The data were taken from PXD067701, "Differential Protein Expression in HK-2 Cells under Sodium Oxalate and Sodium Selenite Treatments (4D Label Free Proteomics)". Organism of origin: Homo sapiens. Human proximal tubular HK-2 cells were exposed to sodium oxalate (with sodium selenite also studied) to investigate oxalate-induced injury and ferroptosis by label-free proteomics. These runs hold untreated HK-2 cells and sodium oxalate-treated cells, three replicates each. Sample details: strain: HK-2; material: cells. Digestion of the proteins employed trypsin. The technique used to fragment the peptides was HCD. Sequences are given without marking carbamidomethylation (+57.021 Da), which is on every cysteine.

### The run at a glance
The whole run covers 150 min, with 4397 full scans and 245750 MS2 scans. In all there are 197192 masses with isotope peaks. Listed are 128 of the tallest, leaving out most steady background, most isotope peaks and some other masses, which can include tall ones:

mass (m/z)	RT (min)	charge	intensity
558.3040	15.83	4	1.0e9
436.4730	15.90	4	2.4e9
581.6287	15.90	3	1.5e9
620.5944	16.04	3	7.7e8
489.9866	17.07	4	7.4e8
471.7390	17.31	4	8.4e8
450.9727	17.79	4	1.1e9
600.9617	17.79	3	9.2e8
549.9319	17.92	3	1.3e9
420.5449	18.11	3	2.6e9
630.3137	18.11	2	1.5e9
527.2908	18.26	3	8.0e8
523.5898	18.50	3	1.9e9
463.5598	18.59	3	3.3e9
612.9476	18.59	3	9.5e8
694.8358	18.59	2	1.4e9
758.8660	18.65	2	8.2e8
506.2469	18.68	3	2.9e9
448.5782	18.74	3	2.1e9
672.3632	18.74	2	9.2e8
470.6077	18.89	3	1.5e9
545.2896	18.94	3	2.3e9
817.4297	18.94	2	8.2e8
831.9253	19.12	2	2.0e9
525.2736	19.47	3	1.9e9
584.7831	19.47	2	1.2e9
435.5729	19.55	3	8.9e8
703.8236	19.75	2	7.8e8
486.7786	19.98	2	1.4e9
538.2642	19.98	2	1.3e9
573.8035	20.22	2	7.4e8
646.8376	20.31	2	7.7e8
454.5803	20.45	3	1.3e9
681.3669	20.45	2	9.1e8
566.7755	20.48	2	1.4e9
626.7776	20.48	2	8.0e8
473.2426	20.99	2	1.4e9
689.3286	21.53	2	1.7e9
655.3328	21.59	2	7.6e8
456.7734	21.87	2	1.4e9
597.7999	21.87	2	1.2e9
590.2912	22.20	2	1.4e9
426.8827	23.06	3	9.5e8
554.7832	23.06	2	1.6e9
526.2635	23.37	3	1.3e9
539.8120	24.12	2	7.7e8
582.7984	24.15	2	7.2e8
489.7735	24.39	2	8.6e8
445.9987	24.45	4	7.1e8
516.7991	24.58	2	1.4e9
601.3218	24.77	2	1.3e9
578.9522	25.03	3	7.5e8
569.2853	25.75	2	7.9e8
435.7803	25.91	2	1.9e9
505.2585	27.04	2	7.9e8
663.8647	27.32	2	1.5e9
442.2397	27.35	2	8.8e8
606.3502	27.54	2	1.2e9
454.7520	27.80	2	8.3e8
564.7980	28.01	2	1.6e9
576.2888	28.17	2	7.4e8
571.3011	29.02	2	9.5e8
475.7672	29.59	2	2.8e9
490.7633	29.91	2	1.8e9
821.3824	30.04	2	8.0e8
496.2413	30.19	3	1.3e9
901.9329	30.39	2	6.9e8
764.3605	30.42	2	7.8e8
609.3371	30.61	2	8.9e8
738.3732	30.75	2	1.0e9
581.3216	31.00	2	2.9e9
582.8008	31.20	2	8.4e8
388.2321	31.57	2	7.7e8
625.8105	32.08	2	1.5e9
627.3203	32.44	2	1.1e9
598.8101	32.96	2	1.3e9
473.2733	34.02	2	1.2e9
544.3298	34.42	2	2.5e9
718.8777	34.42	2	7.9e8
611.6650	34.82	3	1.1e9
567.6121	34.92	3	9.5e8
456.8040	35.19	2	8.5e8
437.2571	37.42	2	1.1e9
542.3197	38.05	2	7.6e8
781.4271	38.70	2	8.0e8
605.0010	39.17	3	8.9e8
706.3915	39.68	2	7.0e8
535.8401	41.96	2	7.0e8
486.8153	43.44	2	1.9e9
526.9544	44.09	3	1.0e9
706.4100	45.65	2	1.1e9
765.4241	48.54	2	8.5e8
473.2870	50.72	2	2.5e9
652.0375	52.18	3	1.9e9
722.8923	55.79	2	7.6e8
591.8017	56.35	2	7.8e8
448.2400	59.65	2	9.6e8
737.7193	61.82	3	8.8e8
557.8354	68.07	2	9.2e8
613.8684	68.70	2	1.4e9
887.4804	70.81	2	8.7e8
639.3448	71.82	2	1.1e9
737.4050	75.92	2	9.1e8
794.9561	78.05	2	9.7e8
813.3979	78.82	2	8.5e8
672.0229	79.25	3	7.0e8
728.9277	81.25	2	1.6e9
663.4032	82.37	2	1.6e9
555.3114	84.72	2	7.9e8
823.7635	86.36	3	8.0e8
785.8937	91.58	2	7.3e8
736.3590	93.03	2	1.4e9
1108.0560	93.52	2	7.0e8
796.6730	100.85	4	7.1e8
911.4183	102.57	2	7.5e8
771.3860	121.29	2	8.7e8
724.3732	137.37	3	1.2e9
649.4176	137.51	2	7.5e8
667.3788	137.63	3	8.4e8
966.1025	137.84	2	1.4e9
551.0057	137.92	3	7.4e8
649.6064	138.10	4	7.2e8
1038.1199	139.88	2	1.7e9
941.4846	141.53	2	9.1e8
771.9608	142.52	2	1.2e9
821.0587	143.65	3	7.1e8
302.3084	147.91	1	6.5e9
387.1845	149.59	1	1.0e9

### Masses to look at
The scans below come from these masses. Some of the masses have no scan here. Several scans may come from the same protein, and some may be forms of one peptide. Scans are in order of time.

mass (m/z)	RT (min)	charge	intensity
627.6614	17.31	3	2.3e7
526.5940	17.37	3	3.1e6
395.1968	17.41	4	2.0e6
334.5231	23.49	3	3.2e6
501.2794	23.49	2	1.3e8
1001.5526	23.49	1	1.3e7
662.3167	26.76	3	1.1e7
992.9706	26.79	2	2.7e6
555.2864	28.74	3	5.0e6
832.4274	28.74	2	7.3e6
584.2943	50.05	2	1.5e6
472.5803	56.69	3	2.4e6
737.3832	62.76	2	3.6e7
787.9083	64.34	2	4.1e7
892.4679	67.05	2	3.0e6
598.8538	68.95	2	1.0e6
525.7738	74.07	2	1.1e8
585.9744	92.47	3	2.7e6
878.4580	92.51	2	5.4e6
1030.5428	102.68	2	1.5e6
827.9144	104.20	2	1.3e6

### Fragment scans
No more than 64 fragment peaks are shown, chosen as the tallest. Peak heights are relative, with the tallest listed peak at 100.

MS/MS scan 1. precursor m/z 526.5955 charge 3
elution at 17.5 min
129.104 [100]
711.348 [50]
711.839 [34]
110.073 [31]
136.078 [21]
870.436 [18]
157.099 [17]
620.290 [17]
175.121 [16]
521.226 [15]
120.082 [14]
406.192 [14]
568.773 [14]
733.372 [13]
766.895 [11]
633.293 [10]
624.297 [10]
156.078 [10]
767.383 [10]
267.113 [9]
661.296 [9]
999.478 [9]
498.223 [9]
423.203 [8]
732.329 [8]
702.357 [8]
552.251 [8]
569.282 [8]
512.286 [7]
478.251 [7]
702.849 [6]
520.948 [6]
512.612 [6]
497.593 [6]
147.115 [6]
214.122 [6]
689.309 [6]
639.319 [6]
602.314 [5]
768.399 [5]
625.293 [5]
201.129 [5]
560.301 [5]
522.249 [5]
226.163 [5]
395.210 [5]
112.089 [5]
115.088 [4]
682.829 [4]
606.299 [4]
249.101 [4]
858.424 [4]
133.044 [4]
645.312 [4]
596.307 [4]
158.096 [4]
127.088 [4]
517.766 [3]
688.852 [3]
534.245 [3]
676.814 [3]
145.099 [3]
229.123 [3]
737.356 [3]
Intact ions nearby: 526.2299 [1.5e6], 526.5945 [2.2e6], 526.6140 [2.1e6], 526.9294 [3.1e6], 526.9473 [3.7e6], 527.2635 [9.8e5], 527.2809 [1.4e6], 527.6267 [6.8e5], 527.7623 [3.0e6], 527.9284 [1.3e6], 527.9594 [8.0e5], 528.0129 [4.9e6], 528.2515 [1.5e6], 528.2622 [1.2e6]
Fragment assignments: 175.12 = y1; 406.19 = y3; 521.23 = y4; 620.29 = y5; 733.37 = y6; 870.44 = y7; 999.48 = y8; 568.77 = y9++; 633.29 = y10++; 682.83 = y11++; 711.35 = y12++; 157.10 = b2; 214.12 = b3; 423.20 = b8++; 158.10 = y1-NH3; 129.10 = a2; 229.12 = internal VE; 249.10 = internal EH-H2O; 267.11 = internal EH; 110.07 = immonium H; 112.09 = immonium R-NH3; 133.04 = immonium C(cam)
Assignment: GVGVEHEHLVDCAR (confidence 0.99)
Protein: Mitochondrial-processing peptidase subunit alpha (PMPCA, Q10713)

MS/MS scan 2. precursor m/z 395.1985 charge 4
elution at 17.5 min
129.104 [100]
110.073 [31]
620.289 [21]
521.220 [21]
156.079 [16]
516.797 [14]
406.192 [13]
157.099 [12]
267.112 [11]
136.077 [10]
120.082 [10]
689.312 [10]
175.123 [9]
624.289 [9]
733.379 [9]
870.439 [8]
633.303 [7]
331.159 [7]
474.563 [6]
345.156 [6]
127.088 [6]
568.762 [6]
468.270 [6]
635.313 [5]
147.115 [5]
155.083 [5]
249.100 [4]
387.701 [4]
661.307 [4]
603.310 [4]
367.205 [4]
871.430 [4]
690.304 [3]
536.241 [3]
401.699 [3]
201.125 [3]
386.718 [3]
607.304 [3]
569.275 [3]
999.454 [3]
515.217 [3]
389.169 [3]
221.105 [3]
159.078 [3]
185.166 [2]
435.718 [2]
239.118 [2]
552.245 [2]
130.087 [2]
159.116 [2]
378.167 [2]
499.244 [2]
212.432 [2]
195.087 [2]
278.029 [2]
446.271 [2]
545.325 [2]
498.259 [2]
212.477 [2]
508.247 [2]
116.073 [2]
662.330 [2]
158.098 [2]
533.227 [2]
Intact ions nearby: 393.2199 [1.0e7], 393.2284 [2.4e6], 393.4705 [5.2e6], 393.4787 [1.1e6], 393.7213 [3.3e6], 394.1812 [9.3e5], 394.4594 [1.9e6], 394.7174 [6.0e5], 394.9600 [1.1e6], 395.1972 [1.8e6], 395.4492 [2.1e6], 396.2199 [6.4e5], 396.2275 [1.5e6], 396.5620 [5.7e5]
Same neutral mass as scan 1, at another charge and at about the same time. Shared peaks include scan 1's b2, y1, y3, y4, y5, y6, y7 and y10++.
Fragment assignments: 175.12 = y1; 406.19 = y3; 521.22 = y4; 620.29 = y5; 733.38 = y6; 870.44 = y7; 435.72 = y7++; 633.30 = y10++; 474.56 = y12+++; 157.10 = b2; 389.17 = y3-NH3; 195.09 = y3-NH3++; 624.29 = y10-H2O++; 129.10 = a2; 239.12 = internal EH-CO; 249.10 = internal EH-H2O; 267.11 = internal EH; 110.07 = immonium H
Assignment: GVGVEHEHLVDCAR (confidence 0.99)
Protein: Mitochondrial-processing peptidase subunit alpha (PMPCA, Q10713)

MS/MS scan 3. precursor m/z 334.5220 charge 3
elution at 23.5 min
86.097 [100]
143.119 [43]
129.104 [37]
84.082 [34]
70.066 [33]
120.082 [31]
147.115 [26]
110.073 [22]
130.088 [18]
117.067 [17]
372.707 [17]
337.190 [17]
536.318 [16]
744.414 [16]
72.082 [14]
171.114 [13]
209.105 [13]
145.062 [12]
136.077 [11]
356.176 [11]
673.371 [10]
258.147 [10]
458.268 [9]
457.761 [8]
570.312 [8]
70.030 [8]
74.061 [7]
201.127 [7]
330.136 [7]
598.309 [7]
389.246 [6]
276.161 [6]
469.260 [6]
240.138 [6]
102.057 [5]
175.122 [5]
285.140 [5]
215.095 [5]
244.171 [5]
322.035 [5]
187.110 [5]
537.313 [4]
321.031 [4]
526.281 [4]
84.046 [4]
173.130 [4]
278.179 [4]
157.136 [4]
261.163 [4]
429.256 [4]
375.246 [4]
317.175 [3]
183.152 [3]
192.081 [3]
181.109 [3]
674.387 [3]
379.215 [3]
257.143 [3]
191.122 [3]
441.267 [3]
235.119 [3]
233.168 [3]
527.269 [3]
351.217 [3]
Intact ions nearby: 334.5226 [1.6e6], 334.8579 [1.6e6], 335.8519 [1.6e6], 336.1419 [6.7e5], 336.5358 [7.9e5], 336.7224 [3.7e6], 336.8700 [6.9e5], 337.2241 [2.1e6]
Fragment assignments: 147.12 = y1; 74.06 = y1++; 276.16 = y2; 389.25 = y3; 536.32 = y4; 673.37 = y5; 337.19 = y5++; 744.41 = y6; 372.71 = y6++; 429.26 = y7++; 457.76 = y8++; 145.06 = b2; 258.15 = b3; 129.10 = y1-H2O; 130.09 = y1-NH3; 240.14 = b3-H2O; 117.07 = a2; 143.12 = internal GI-CO; 171.11 = internal GI; 181.11 = internal AH-CO; 209.11 = internal AH; 233.17 = internal FL-CO; 261.16 = internal FL; 356.18 = internal AHF; 379.22 = internal GIAH; 469.26 = internal IAHF; 527.27 = internal HFLE; 84.05 = immonium E-H2O; 84.08 = immonium K-NH3; 86.10 = immonium L/I; 102.06 = immonium E; 110.07 = immonium H; 120.08 = immonium F
Assignment: SGIAHFLEK (confidence 0.99)
Protein: Mitochondrial-processing peptidase subunit alpha (PMPCA, Q10713)

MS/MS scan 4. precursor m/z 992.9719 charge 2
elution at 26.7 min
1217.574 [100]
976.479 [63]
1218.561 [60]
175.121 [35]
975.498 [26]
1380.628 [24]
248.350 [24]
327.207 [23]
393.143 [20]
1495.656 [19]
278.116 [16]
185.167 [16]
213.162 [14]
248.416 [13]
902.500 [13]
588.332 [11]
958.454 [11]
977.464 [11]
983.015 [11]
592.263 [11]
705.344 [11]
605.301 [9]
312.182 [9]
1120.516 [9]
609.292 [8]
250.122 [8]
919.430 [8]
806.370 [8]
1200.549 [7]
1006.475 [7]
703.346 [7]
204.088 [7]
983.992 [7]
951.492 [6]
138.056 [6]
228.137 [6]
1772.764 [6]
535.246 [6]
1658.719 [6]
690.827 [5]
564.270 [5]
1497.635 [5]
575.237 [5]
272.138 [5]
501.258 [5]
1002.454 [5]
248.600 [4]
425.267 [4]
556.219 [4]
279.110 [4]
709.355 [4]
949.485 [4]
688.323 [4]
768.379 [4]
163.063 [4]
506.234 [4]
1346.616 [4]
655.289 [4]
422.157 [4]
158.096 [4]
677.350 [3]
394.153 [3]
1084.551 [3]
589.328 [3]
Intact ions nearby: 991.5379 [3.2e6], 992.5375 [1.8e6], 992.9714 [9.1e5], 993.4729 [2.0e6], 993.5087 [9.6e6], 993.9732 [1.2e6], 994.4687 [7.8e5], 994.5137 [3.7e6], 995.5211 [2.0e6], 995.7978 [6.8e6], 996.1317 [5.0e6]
Fragment assignments: 175.12 = y1; 312.18 = y2; 425.27 = y3; 588.33 = y4; 703.35 = y5; 919.43 = y7; 1006.48 = y8; 1120.52 = y9; 1217.57 = y10; 609.29 = y10++; 1380.63 = y11; 690.83 = y11++; 1495.66 = y12; 1658.72 = y13; 1772.76 = y14; 213.16 = b2; 327.21 = b3; 605.30 = b5; 768.38 = b6; 158.10 = y1-NH3; 1200.55 = y10-NH3; 185.17 = a2; 228.14 = internal IN; 250.12 = internal NY-CO; 278.12 = internal NY; 393.14 = internal NYD; 506.23 = internal INYD
Assignment: VINYDYPNSSEDYIHR (confidence 0.99)
Protein: Probable ATP-dependent RNA helicase DDX5 (DDX5, P17844)

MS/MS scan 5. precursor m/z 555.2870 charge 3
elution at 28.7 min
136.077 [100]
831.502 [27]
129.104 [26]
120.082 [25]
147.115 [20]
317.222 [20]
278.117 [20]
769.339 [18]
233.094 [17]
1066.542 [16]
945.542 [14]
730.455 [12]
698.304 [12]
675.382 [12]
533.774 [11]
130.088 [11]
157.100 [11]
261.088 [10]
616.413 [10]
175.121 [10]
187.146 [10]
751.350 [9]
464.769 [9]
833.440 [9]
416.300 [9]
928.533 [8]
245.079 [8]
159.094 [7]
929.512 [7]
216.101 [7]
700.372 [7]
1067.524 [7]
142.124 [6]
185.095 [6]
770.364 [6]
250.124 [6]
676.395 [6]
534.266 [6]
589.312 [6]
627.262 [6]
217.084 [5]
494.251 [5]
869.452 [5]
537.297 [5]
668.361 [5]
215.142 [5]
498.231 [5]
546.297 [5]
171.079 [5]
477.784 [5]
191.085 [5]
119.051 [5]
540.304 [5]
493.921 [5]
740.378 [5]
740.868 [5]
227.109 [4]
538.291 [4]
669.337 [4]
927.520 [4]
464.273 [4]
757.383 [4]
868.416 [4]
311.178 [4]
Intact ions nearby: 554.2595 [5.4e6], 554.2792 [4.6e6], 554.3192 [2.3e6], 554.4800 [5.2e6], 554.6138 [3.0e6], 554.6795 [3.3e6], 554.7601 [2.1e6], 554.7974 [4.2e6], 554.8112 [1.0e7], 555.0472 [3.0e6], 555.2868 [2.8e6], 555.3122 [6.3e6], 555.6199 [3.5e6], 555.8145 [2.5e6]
Fragment assignments: 175.12 = y1; 627.26 = y4; 698.30 = y5; 769.34 = y6; 868.42 = y7; 136.08 = immonium Y
Assignment: LAQQVQQVAAEYCR (confidence 0.90)
Protein: Probable ATP-dependent RNA helicase DDX5 (DDX5, P17844)

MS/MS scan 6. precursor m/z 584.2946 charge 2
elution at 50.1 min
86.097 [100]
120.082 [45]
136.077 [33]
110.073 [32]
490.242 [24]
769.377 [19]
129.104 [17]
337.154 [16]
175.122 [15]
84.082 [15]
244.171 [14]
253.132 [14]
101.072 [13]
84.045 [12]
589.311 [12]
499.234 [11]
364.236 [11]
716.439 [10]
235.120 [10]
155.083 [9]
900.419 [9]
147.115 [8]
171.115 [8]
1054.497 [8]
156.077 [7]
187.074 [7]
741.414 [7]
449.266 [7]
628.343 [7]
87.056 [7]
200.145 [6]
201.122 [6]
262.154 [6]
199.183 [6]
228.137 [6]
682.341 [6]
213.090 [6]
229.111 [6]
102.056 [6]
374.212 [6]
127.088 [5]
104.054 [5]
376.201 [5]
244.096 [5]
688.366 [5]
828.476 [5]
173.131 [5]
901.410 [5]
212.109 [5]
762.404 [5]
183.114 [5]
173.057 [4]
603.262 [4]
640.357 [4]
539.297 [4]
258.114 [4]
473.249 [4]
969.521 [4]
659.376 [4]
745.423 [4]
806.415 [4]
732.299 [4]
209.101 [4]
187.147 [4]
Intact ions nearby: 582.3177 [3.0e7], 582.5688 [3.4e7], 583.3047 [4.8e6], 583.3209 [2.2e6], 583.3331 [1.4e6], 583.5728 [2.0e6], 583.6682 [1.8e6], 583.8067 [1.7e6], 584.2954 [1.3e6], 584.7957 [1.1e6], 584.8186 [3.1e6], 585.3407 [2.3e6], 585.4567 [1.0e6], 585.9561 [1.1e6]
Fragment assignments: 175.12 = y1; 262.15 = y2; 682.34 = y5; 769.38 = y6; 900.42 = y7; 499.23 = y8++; 1054.50 = y9; 171.12 = b2; 490.24 = y8-H2O++; 86.10 = immonium L/I; 104.05 = immonium M; 120.08 = immonium F
Assignment: IGPMSCFISR (confidence 0.99)
Protein: DNA-directed RNA polymerase II subunit RPB7 (POLR2G, P62487)

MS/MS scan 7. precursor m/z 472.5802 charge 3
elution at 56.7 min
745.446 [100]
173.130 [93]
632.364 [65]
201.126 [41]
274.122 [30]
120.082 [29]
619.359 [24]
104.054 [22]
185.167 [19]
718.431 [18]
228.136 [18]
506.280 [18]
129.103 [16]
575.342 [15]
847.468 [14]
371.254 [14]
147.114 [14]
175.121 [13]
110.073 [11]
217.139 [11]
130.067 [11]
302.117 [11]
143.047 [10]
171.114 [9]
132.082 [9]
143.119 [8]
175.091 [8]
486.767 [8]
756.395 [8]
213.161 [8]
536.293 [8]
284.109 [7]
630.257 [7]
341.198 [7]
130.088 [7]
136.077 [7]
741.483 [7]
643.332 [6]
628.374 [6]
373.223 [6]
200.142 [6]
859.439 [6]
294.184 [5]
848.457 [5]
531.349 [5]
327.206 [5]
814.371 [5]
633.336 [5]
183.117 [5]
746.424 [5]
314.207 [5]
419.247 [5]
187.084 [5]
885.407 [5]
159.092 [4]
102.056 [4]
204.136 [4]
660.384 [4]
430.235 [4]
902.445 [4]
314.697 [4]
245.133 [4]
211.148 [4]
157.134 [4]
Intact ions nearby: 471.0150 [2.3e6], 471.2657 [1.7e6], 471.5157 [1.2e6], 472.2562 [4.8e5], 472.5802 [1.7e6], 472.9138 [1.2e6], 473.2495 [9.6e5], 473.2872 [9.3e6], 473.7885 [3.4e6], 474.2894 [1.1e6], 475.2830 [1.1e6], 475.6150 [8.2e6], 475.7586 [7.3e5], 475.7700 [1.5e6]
Fragment assignments: 147.11 = y1; 204.14 = y2; 341.20 = y3; 902.45 = y7; 302.12 = b2; 129.10 = y1-H2O; 130.09 = y1-NH3; 284.11 = b2-H2O; 274.12 = a2; 102.06 = immonium E; 110.07 = immonium H; 120.08 = immonium F; 159.09 = immonium W
Assignment: DWVLNEFK[Carbamyl]HGK (confidence 0.55)
Protein: Probable ATP-dependent RNA helicase DDX5 (DDX5, P17844), if the peptide is right

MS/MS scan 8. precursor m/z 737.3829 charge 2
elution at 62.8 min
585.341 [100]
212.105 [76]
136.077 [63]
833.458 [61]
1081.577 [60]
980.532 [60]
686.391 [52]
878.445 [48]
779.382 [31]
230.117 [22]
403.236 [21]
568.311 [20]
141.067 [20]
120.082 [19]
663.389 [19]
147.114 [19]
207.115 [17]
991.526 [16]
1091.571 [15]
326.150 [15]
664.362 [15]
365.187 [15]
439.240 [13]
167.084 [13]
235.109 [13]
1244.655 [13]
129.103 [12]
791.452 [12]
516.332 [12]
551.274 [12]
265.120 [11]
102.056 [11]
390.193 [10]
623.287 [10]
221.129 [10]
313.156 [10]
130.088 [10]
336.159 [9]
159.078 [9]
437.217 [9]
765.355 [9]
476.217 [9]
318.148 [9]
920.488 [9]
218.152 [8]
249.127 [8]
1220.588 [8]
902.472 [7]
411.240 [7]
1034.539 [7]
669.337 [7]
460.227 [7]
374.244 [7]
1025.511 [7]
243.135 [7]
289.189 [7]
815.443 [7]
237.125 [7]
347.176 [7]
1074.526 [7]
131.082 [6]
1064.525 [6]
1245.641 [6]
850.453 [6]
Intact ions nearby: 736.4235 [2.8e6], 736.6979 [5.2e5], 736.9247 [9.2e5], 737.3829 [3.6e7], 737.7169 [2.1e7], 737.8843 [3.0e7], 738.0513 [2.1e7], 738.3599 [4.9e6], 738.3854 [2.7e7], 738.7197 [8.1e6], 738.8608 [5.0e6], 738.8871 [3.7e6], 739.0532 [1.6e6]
Fragment assignments: 147.11 = y1; 374.24 = y3; 585.34 = y5; 686.39 = y6; 833.46 = y7; 980.53 = y8; 1081.58 = y9; 1244.66 = y10; 159.08 = b2; 230.12 = b3; 129.10 = y1-H2O; 130.09 = y1-NH3; 568.31 = y5-NH3; 815.44 = y7-H2O; 141.07 = b2-H2O; 212.11 = b3-H2O; 476.22 = b5-H2O; 623.29 = b6-H2O; 131.08 = a2; 207.12 = internal AY-CO; 221.13 = internal TF-CO; 235.11 = internal AY; 237.13 = internal YT-CO; 249.13 = internal TF; 265.12 = internal YT; 313.16 = internal TPN; 318.15 = internal TAY-H2O; 326.15 = internal PNN; 336.16 = internal TAY; 460.23 = internal FTPN; 120.08 = immonium F; 136.08 = immonium Y
Assignment: GTAYTFFTPNNIK (confidence 0.99)
Protein: Probable ATP-dependent RNA helicase DDX5 (DDX5, P17844)

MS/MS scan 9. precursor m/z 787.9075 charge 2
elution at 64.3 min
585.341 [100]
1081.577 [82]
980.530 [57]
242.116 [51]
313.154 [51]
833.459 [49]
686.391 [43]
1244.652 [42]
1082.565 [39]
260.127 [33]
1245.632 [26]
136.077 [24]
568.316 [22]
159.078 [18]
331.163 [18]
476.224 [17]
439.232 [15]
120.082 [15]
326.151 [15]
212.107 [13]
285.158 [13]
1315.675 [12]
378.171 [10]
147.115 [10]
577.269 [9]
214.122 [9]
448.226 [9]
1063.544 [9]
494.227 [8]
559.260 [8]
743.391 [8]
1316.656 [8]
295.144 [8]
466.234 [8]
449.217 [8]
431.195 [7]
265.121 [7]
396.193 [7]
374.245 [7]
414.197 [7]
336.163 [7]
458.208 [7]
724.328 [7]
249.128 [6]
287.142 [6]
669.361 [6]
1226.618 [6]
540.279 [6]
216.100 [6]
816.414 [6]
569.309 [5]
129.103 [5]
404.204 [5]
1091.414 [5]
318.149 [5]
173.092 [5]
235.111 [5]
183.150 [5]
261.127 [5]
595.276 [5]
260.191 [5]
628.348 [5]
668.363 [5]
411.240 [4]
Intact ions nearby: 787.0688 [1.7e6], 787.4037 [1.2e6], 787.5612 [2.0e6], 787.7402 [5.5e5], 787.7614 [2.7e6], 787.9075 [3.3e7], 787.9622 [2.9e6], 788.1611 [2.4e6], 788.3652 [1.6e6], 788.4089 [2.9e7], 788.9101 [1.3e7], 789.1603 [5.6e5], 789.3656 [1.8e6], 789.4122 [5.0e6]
Relative to scan 8, this peptide measures about 101.05 Da heavier. Shared peaks include that scan's y1, y3, y5, y6, y7, y8, y9 and y10. Shifted by that mass: scan 8's b2 to 260.13 (b3 here), b3 to 331.16 (b4 here).
Fragment assignments: 147.12 = y1; 374.25 = y3; 585.34 = y5; 686.39 = y6; 833.46 = y7; 980.53 = y8; 1081.58 = y9; 1244.65 = y10; 1315.68 = y11; 159.08 = b2; 260.13 = b3; 331.16 = b4; 494.23 = b5; 595.28 = b6; 129.10 = y1-H2O; 568.32 = y5-NH3; 669.36 = y6-NH3; 1226.62 = y10-H2O; 242.12 = b3-H2O; 313.15 = b4-H2O; 476.22 = b5-H2O; 577.27 = b6-H2O; 724.33 = b7-H2O; 466.23 = a5; 173.09 = internal TA; 212.11 = internal PN; 235.11 = internal AY; 249.13 = internal TF; 265.12 = internal YT; 295.14 = internal FF; 326.15 = internal PNN; 396.19 = internal TFF; 439.23 = internal PNNI; 559.26 = internal YTFF; 120.08 = immonium F; 136.08 = immonium Y
Assignment: TGTAYTFFTPNNIK (confidence 0.99)
Protein: Probable ATP-dependent RNA helicase DDX5 (DDX5, P17844)

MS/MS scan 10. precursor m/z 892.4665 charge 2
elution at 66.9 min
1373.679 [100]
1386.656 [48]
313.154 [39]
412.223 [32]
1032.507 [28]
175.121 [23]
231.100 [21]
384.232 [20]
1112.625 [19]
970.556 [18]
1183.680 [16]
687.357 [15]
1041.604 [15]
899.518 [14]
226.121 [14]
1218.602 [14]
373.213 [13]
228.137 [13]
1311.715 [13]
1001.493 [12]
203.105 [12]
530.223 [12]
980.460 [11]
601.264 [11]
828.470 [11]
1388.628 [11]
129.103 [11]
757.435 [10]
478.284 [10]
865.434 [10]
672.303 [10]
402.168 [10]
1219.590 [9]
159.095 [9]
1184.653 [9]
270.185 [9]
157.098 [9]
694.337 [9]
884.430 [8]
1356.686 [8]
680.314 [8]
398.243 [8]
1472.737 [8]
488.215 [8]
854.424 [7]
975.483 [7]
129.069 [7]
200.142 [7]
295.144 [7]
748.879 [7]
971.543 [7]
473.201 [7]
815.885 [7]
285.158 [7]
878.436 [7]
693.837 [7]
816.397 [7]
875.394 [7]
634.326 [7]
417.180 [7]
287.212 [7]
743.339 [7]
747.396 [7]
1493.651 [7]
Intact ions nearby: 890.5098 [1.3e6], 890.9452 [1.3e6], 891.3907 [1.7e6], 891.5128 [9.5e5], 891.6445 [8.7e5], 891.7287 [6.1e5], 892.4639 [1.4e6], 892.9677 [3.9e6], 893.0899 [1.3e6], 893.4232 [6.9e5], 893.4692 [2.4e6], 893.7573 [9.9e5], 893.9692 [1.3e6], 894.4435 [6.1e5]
Fragment assignments: 175.12 = y1; 975.48 = y9; 1032.51 = y10; 693.84 = y13++; 270.19 = b3; 398.24 = b4; 159.10 = immonium W; 694.34 = y13++ 13C
Assignment: LGVQPAWGSAEAVDIDR (confidence 0.90)
Protein: Mitochondrial-processing peptidase subunit alpha (PMPCA, Q10713)

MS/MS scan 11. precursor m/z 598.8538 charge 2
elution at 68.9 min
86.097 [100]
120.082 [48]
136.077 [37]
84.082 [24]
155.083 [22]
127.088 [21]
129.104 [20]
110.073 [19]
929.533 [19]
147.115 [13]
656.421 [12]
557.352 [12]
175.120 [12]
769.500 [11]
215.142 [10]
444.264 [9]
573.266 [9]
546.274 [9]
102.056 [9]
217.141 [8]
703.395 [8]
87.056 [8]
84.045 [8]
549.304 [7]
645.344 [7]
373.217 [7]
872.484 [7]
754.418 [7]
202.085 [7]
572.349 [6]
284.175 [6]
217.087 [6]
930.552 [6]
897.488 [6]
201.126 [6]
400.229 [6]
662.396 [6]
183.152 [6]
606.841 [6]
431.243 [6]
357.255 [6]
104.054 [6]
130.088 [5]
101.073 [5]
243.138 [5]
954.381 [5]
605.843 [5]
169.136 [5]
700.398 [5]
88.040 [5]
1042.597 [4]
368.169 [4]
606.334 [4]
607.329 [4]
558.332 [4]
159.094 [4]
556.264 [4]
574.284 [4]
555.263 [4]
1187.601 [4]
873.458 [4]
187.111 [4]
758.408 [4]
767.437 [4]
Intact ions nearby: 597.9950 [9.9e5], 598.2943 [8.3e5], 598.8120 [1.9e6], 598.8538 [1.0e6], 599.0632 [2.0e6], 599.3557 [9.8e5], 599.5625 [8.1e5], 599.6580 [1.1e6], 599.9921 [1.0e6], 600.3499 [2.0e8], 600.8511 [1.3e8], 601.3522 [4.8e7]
Fragment assignments: 175.12 = y1; 373.22 = y3; 444.26 = y4; 557.35 = y5; 656.42 = y6; 769.50 = y7; 929.53 = y8; 1042.60 = y9; 155.08 = b2; 127.09 = a2; 86.10 = immonium L/I
Assignment: GPICLVLAPTR (confidence 0.99)
Protein: Probable ATP-dependent RNA helicase DDX5 (DDX5, P17844) (or a close relative)

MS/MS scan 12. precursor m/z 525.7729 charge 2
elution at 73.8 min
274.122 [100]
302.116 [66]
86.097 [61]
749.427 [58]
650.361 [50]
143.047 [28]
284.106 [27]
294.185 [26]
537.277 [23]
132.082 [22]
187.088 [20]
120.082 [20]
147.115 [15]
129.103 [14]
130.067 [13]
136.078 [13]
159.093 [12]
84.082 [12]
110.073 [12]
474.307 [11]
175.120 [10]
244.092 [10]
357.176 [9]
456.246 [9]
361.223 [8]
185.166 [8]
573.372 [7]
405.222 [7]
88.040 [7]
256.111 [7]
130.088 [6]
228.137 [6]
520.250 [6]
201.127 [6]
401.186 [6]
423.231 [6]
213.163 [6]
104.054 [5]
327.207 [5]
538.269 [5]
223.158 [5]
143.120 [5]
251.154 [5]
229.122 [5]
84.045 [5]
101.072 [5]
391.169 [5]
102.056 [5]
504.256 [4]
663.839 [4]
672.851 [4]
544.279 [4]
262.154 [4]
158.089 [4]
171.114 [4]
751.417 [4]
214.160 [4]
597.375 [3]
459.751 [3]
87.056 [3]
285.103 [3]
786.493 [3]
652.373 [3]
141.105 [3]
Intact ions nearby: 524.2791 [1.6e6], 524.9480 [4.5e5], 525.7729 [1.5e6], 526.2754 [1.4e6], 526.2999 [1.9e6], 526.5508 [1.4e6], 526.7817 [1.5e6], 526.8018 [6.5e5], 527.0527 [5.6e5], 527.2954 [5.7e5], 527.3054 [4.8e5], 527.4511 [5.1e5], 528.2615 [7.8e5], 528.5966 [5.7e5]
Fragment assignments: 147.12 = y1; 294.19 = y2; 423.23 = y3; 537.28 = y4; 650.36 = y5; 749.43 = y6; 302.12 = b2; 401.19 = b3; 129.10 = y1-H2O; 130.09 = y1-NH3; 405.22 = y3-H2O; 520.25 = y4-NH3; 459.75 = y7-NH3++; 284.11 = b2-H2O; 88.04 = a1; 274.12 = a2; 185.17 = internal VL-CO; 213.16 = internal VL; 228.14 = internal LN; 327.21 = internal VLN; 391.17 = internal NEF; 84.05 = immonium E-H2O; 84.08 = immonium K-NH3; 86.10 = immonium L/I; 87.06 = immonium N; 102.06 = immonium E; 120.08 = immonium F; 159.09 = immonium W
Assignment: DWVLNEFK (confidence 0.99)
Protein: Probable ATP-dependent RNA helicase DDX5 (DDX5, P17844)

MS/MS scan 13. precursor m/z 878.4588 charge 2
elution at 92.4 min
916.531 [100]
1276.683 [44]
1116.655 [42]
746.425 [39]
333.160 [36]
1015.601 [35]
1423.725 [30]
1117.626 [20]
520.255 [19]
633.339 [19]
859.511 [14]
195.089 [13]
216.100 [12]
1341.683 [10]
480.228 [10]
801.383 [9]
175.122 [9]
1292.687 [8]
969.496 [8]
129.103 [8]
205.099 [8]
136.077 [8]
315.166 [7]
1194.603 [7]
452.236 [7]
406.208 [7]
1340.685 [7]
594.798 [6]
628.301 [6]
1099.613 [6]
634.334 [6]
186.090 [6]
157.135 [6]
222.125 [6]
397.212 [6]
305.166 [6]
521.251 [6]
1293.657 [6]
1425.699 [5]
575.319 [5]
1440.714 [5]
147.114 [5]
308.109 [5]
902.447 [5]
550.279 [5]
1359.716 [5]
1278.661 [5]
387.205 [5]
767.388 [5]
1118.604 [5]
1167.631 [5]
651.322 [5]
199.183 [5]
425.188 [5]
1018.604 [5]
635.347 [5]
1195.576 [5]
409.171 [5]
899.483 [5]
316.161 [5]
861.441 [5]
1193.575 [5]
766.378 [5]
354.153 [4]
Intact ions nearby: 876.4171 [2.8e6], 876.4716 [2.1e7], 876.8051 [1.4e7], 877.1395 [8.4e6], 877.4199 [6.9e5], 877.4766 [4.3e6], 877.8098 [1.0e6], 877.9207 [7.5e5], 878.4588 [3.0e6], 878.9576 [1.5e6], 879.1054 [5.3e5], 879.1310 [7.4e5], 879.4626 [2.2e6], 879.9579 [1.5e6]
Fragment assignments: 175.12 = y1; 406.21 = y4; 520.26 = y5; 633.34 = y6; 746.43 = y7; 859.51 = y8; 916.53 = y9; 1015.60 = y10; 1116.66 = y11; 1276.68 = y12; 205.10 = b2; 333.16 = b3; 480.23 = b4; 1099.61 = y11-NH3; 305.17 = a3; 452.24 = a4; 186.09 = internal GQ; 308.11 = internal FC
Assignment: FGQFCTVGILINSGSR (confidence 0.99)
Protein: Mitochondrial-processing peptidase subunit alpha (PMPCA, Q10713)

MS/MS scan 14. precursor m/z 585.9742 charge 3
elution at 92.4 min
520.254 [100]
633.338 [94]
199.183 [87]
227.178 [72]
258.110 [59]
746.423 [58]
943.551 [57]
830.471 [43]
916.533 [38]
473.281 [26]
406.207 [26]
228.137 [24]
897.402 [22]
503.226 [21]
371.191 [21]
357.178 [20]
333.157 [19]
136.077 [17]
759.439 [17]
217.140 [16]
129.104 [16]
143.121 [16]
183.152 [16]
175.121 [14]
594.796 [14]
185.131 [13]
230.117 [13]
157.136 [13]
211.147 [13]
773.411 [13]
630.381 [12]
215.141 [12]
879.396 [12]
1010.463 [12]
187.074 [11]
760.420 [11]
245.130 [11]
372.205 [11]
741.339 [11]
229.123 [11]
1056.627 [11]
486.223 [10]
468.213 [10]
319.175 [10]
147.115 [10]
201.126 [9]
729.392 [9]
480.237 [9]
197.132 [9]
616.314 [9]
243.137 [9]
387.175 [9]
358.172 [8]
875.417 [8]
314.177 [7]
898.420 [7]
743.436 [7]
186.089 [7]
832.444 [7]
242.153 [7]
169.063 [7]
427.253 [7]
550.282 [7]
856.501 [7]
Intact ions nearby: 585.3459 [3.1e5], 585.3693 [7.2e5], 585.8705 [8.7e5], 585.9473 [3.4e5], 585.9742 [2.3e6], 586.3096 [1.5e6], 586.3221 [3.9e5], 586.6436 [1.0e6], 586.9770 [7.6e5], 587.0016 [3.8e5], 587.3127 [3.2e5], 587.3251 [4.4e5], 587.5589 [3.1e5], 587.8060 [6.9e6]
Same neutral mass as scan 13, in a different charge state and at about the same time. Shared peaks include that scan's b3, b4, y1, y4, y5, y6, y7 and y9.
Fragment assignments: 175.12 = y1; 319.18 = y3; 406.21 = y4; 520.25 = y5; 633.34 = y6; 746.42 = y7; 916.53 = y9; 333.16 = b3; 480.24 = b4; 897.40 = b8; 245.13 = y2-NH3; 503.23 = y5-NH3; 616.31 = y6-NH3; 729.39 = y7-NH3; 879.40 = b8-H2O
Assignment: FGQFCTVGILINSGSR (confidence 0.99)
Protein: Mitochondrial-processing peptidase subunit alpha (PMPCA, Q10713)

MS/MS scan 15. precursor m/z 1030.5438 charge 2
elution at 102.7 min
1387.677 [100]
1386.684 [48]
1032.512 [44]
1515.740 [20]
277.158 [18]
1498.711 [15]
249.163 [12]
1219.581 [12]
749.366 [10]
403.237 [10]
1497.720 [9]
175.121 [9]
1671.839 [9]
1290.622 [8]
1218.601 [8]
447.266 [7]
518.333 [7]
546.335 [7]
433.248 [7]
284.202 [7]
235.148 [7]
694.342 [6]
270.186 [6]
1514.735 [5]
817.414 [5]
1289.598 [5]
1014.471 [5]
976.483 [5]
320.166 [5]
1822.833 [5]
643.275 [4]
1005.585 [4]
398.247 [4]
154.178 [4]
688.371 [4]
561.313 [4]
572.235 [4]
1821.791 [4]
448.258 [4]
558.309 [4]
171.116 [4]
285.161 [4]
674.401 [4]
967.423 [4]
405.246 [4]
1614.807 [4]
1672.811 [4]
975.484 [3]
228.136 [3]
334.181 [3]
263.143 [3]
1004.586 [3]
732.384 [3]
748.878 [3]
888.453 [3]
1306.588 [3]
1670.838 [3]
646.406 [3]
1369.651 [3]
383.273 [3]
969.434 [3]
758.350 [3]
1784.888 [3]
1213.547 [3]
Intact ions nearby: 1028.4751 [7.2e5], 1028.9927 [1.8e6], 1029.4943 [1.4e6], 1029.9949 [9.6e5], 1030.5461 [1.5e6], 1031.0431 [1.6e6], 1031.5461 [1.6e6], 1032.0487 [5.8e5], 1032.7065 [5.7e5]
Relative to scan 10, this peptide measures about 276.15 Da heavier. Recurring here: scan 10's y1, y9 and y10. Shifted by that mass: scan 10's b3 to 546.34 (b5 here), b4 to 674.40 (b6 here).
Fragment assignments: 175.12 = y1; 403.24 = y3; 688.37 = y6; 817.41 = y7; 888.45 = y8; 975.48 = y9; 1032.51 = y10; 1218.60 = y11; 1386.68 = y13; 1514.74 = y14; 1670.84 = y16; 277.16 = b2; 447.27 = b4; 546.34 = b5; 674.40 = b6; 1369.65 = y13-NH3; 1497.72 = y14-NH3; 749.37 = y14-NH3++; 249.16 = a2; 270.19 = internal LGV; 284.20 = internal LLG; 285.16 = internal GVQ; 383.27 = internal LLGV; 398.25 = internal LGVQ; 1498.71 = y14-NH3 13C
Assignment: YLLGVQPAWGSAEAVDIDR (confidence 0.99)
Protein: Mitochondrial-processing peptidase subunit alpha (PMPCA, Q10713)

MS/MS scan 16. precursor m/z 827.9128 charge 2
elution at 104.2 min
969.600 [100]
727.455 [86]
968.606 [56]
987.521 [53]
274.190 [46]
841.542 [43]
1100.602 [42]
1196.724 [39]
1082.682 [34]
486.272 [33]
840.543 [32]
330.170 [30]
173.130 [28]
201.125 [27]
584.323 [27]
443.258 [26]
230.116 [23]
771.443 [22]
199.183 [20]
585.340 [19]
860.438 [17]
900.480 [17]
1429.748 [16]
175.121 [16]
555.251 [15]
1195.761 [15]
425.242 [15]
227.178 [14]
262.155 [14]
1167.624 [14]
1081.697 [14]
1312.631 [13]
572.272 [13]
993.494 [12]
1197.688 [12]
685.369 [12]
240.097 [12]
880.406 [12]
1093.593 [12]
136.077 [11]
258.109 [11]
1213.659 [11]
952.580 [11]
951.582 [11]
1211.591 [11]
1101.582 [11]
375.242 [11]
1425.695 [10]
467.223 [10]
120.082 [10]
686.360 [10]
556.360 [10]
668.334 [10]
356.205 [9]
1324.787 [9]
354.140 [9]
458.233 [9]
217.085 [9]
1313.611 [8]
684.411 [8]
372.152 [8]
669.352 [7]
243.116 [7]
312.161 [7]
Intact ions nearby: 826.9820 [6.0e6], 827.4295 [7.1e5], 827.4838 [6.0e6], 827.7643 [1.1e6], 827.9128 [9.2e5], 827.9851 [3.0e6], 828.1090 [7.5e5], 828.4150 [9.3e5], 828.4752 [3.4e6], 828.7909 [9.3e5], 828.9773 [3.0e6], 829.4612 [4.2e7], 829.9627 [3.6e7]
Fragment assignments: 175.12 = y1; 262.16 = y2; 880.41 = y7; 993.49 = y8; 1211.59 = y10; 1312.63 = y11; 1425.70 = y12; 230.12 = b2; 486.27 = y4-H2O
Assignment: TQLTSMLMMNLESR (confidence 0.55)
Protein: Mitochondrial-processing peptidase subunit alpha (PMPCA, Q10713), if the peptide is right

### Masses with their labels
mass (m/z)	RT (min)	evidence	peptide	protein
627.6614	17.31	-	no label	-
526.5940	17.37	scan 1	GVGVEHEHLVDCAR	PMPCA
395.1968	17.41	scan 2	GVGVEHEHLVDCAR	PMPCA
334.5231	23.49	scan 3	SGIAHFLEK	PMPCA
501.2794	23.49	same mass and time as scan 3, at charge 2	SGIAHFLEK	PMPCA
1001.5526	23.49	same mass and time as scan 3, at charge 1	SGIAHFLEK	PMPCA
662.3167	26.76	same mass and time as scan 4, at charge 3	VINYDYPNSSEDYIHR	DDX5
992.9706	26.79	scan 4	VINYDYPNSSEDYIHR	DDX5
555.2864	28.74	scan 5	LAQQVQQVAAEYCR	DDX5
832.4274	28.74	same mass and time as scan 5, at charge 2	LAQQVQQVAAEYCR	DDX5
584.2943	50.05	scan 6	IGPMSCFISR	POLR2G
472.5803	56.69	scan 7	DWVLNEFK[Carbamyl]HGK (uncertain)	DDX5, if the peptide is right
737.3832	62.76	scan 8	GTAYTFFTPNNIK	DDX5
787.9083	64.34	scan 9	TGTAYTFFTPNNIK	DDX5
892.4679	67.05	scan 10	LGVQPAWGSAEAVDIDR	PMPCA
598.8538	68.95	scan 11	GPICLVLAPTR	DDX5 (or a close relative)
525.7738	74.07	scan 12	DWVLNEFK	DDX5
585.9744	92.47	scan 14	FGQFCTVGILINSGSR	PMPCA
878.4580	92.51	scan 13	FGQFCTVGILINSGSR	PMPCA
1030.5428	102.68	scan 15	YLLGVQPAWGSAEAVDIDR	PMPCA
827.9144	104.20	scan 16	TQLTSMLMMNLESR (uncertain)	PMPCA, if the peptide is right

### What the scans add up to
- Scans 1, 2, 3, 10, 13, 14 and 15: 5 peptides of Mitochondrial-processing peptidase subunit alpha (PMPCA, Q10713). These scans cover residues 84-99, 106-114, 255-268 and 270-288 of its 525 residues. Scan 16 may belong here too.
- Scans 4, 5, 8, 9, 11 and 12: 6 peptides of Probable ATP-dependent RNA helicase DDX5 (DDX5, P17844). These scans cover residues 167-177, 179-192, 381-388, 413-428 and 438-451 of its 614 residues. 1 of the peptides could also come from a close relative. Scan 7 may belong here too.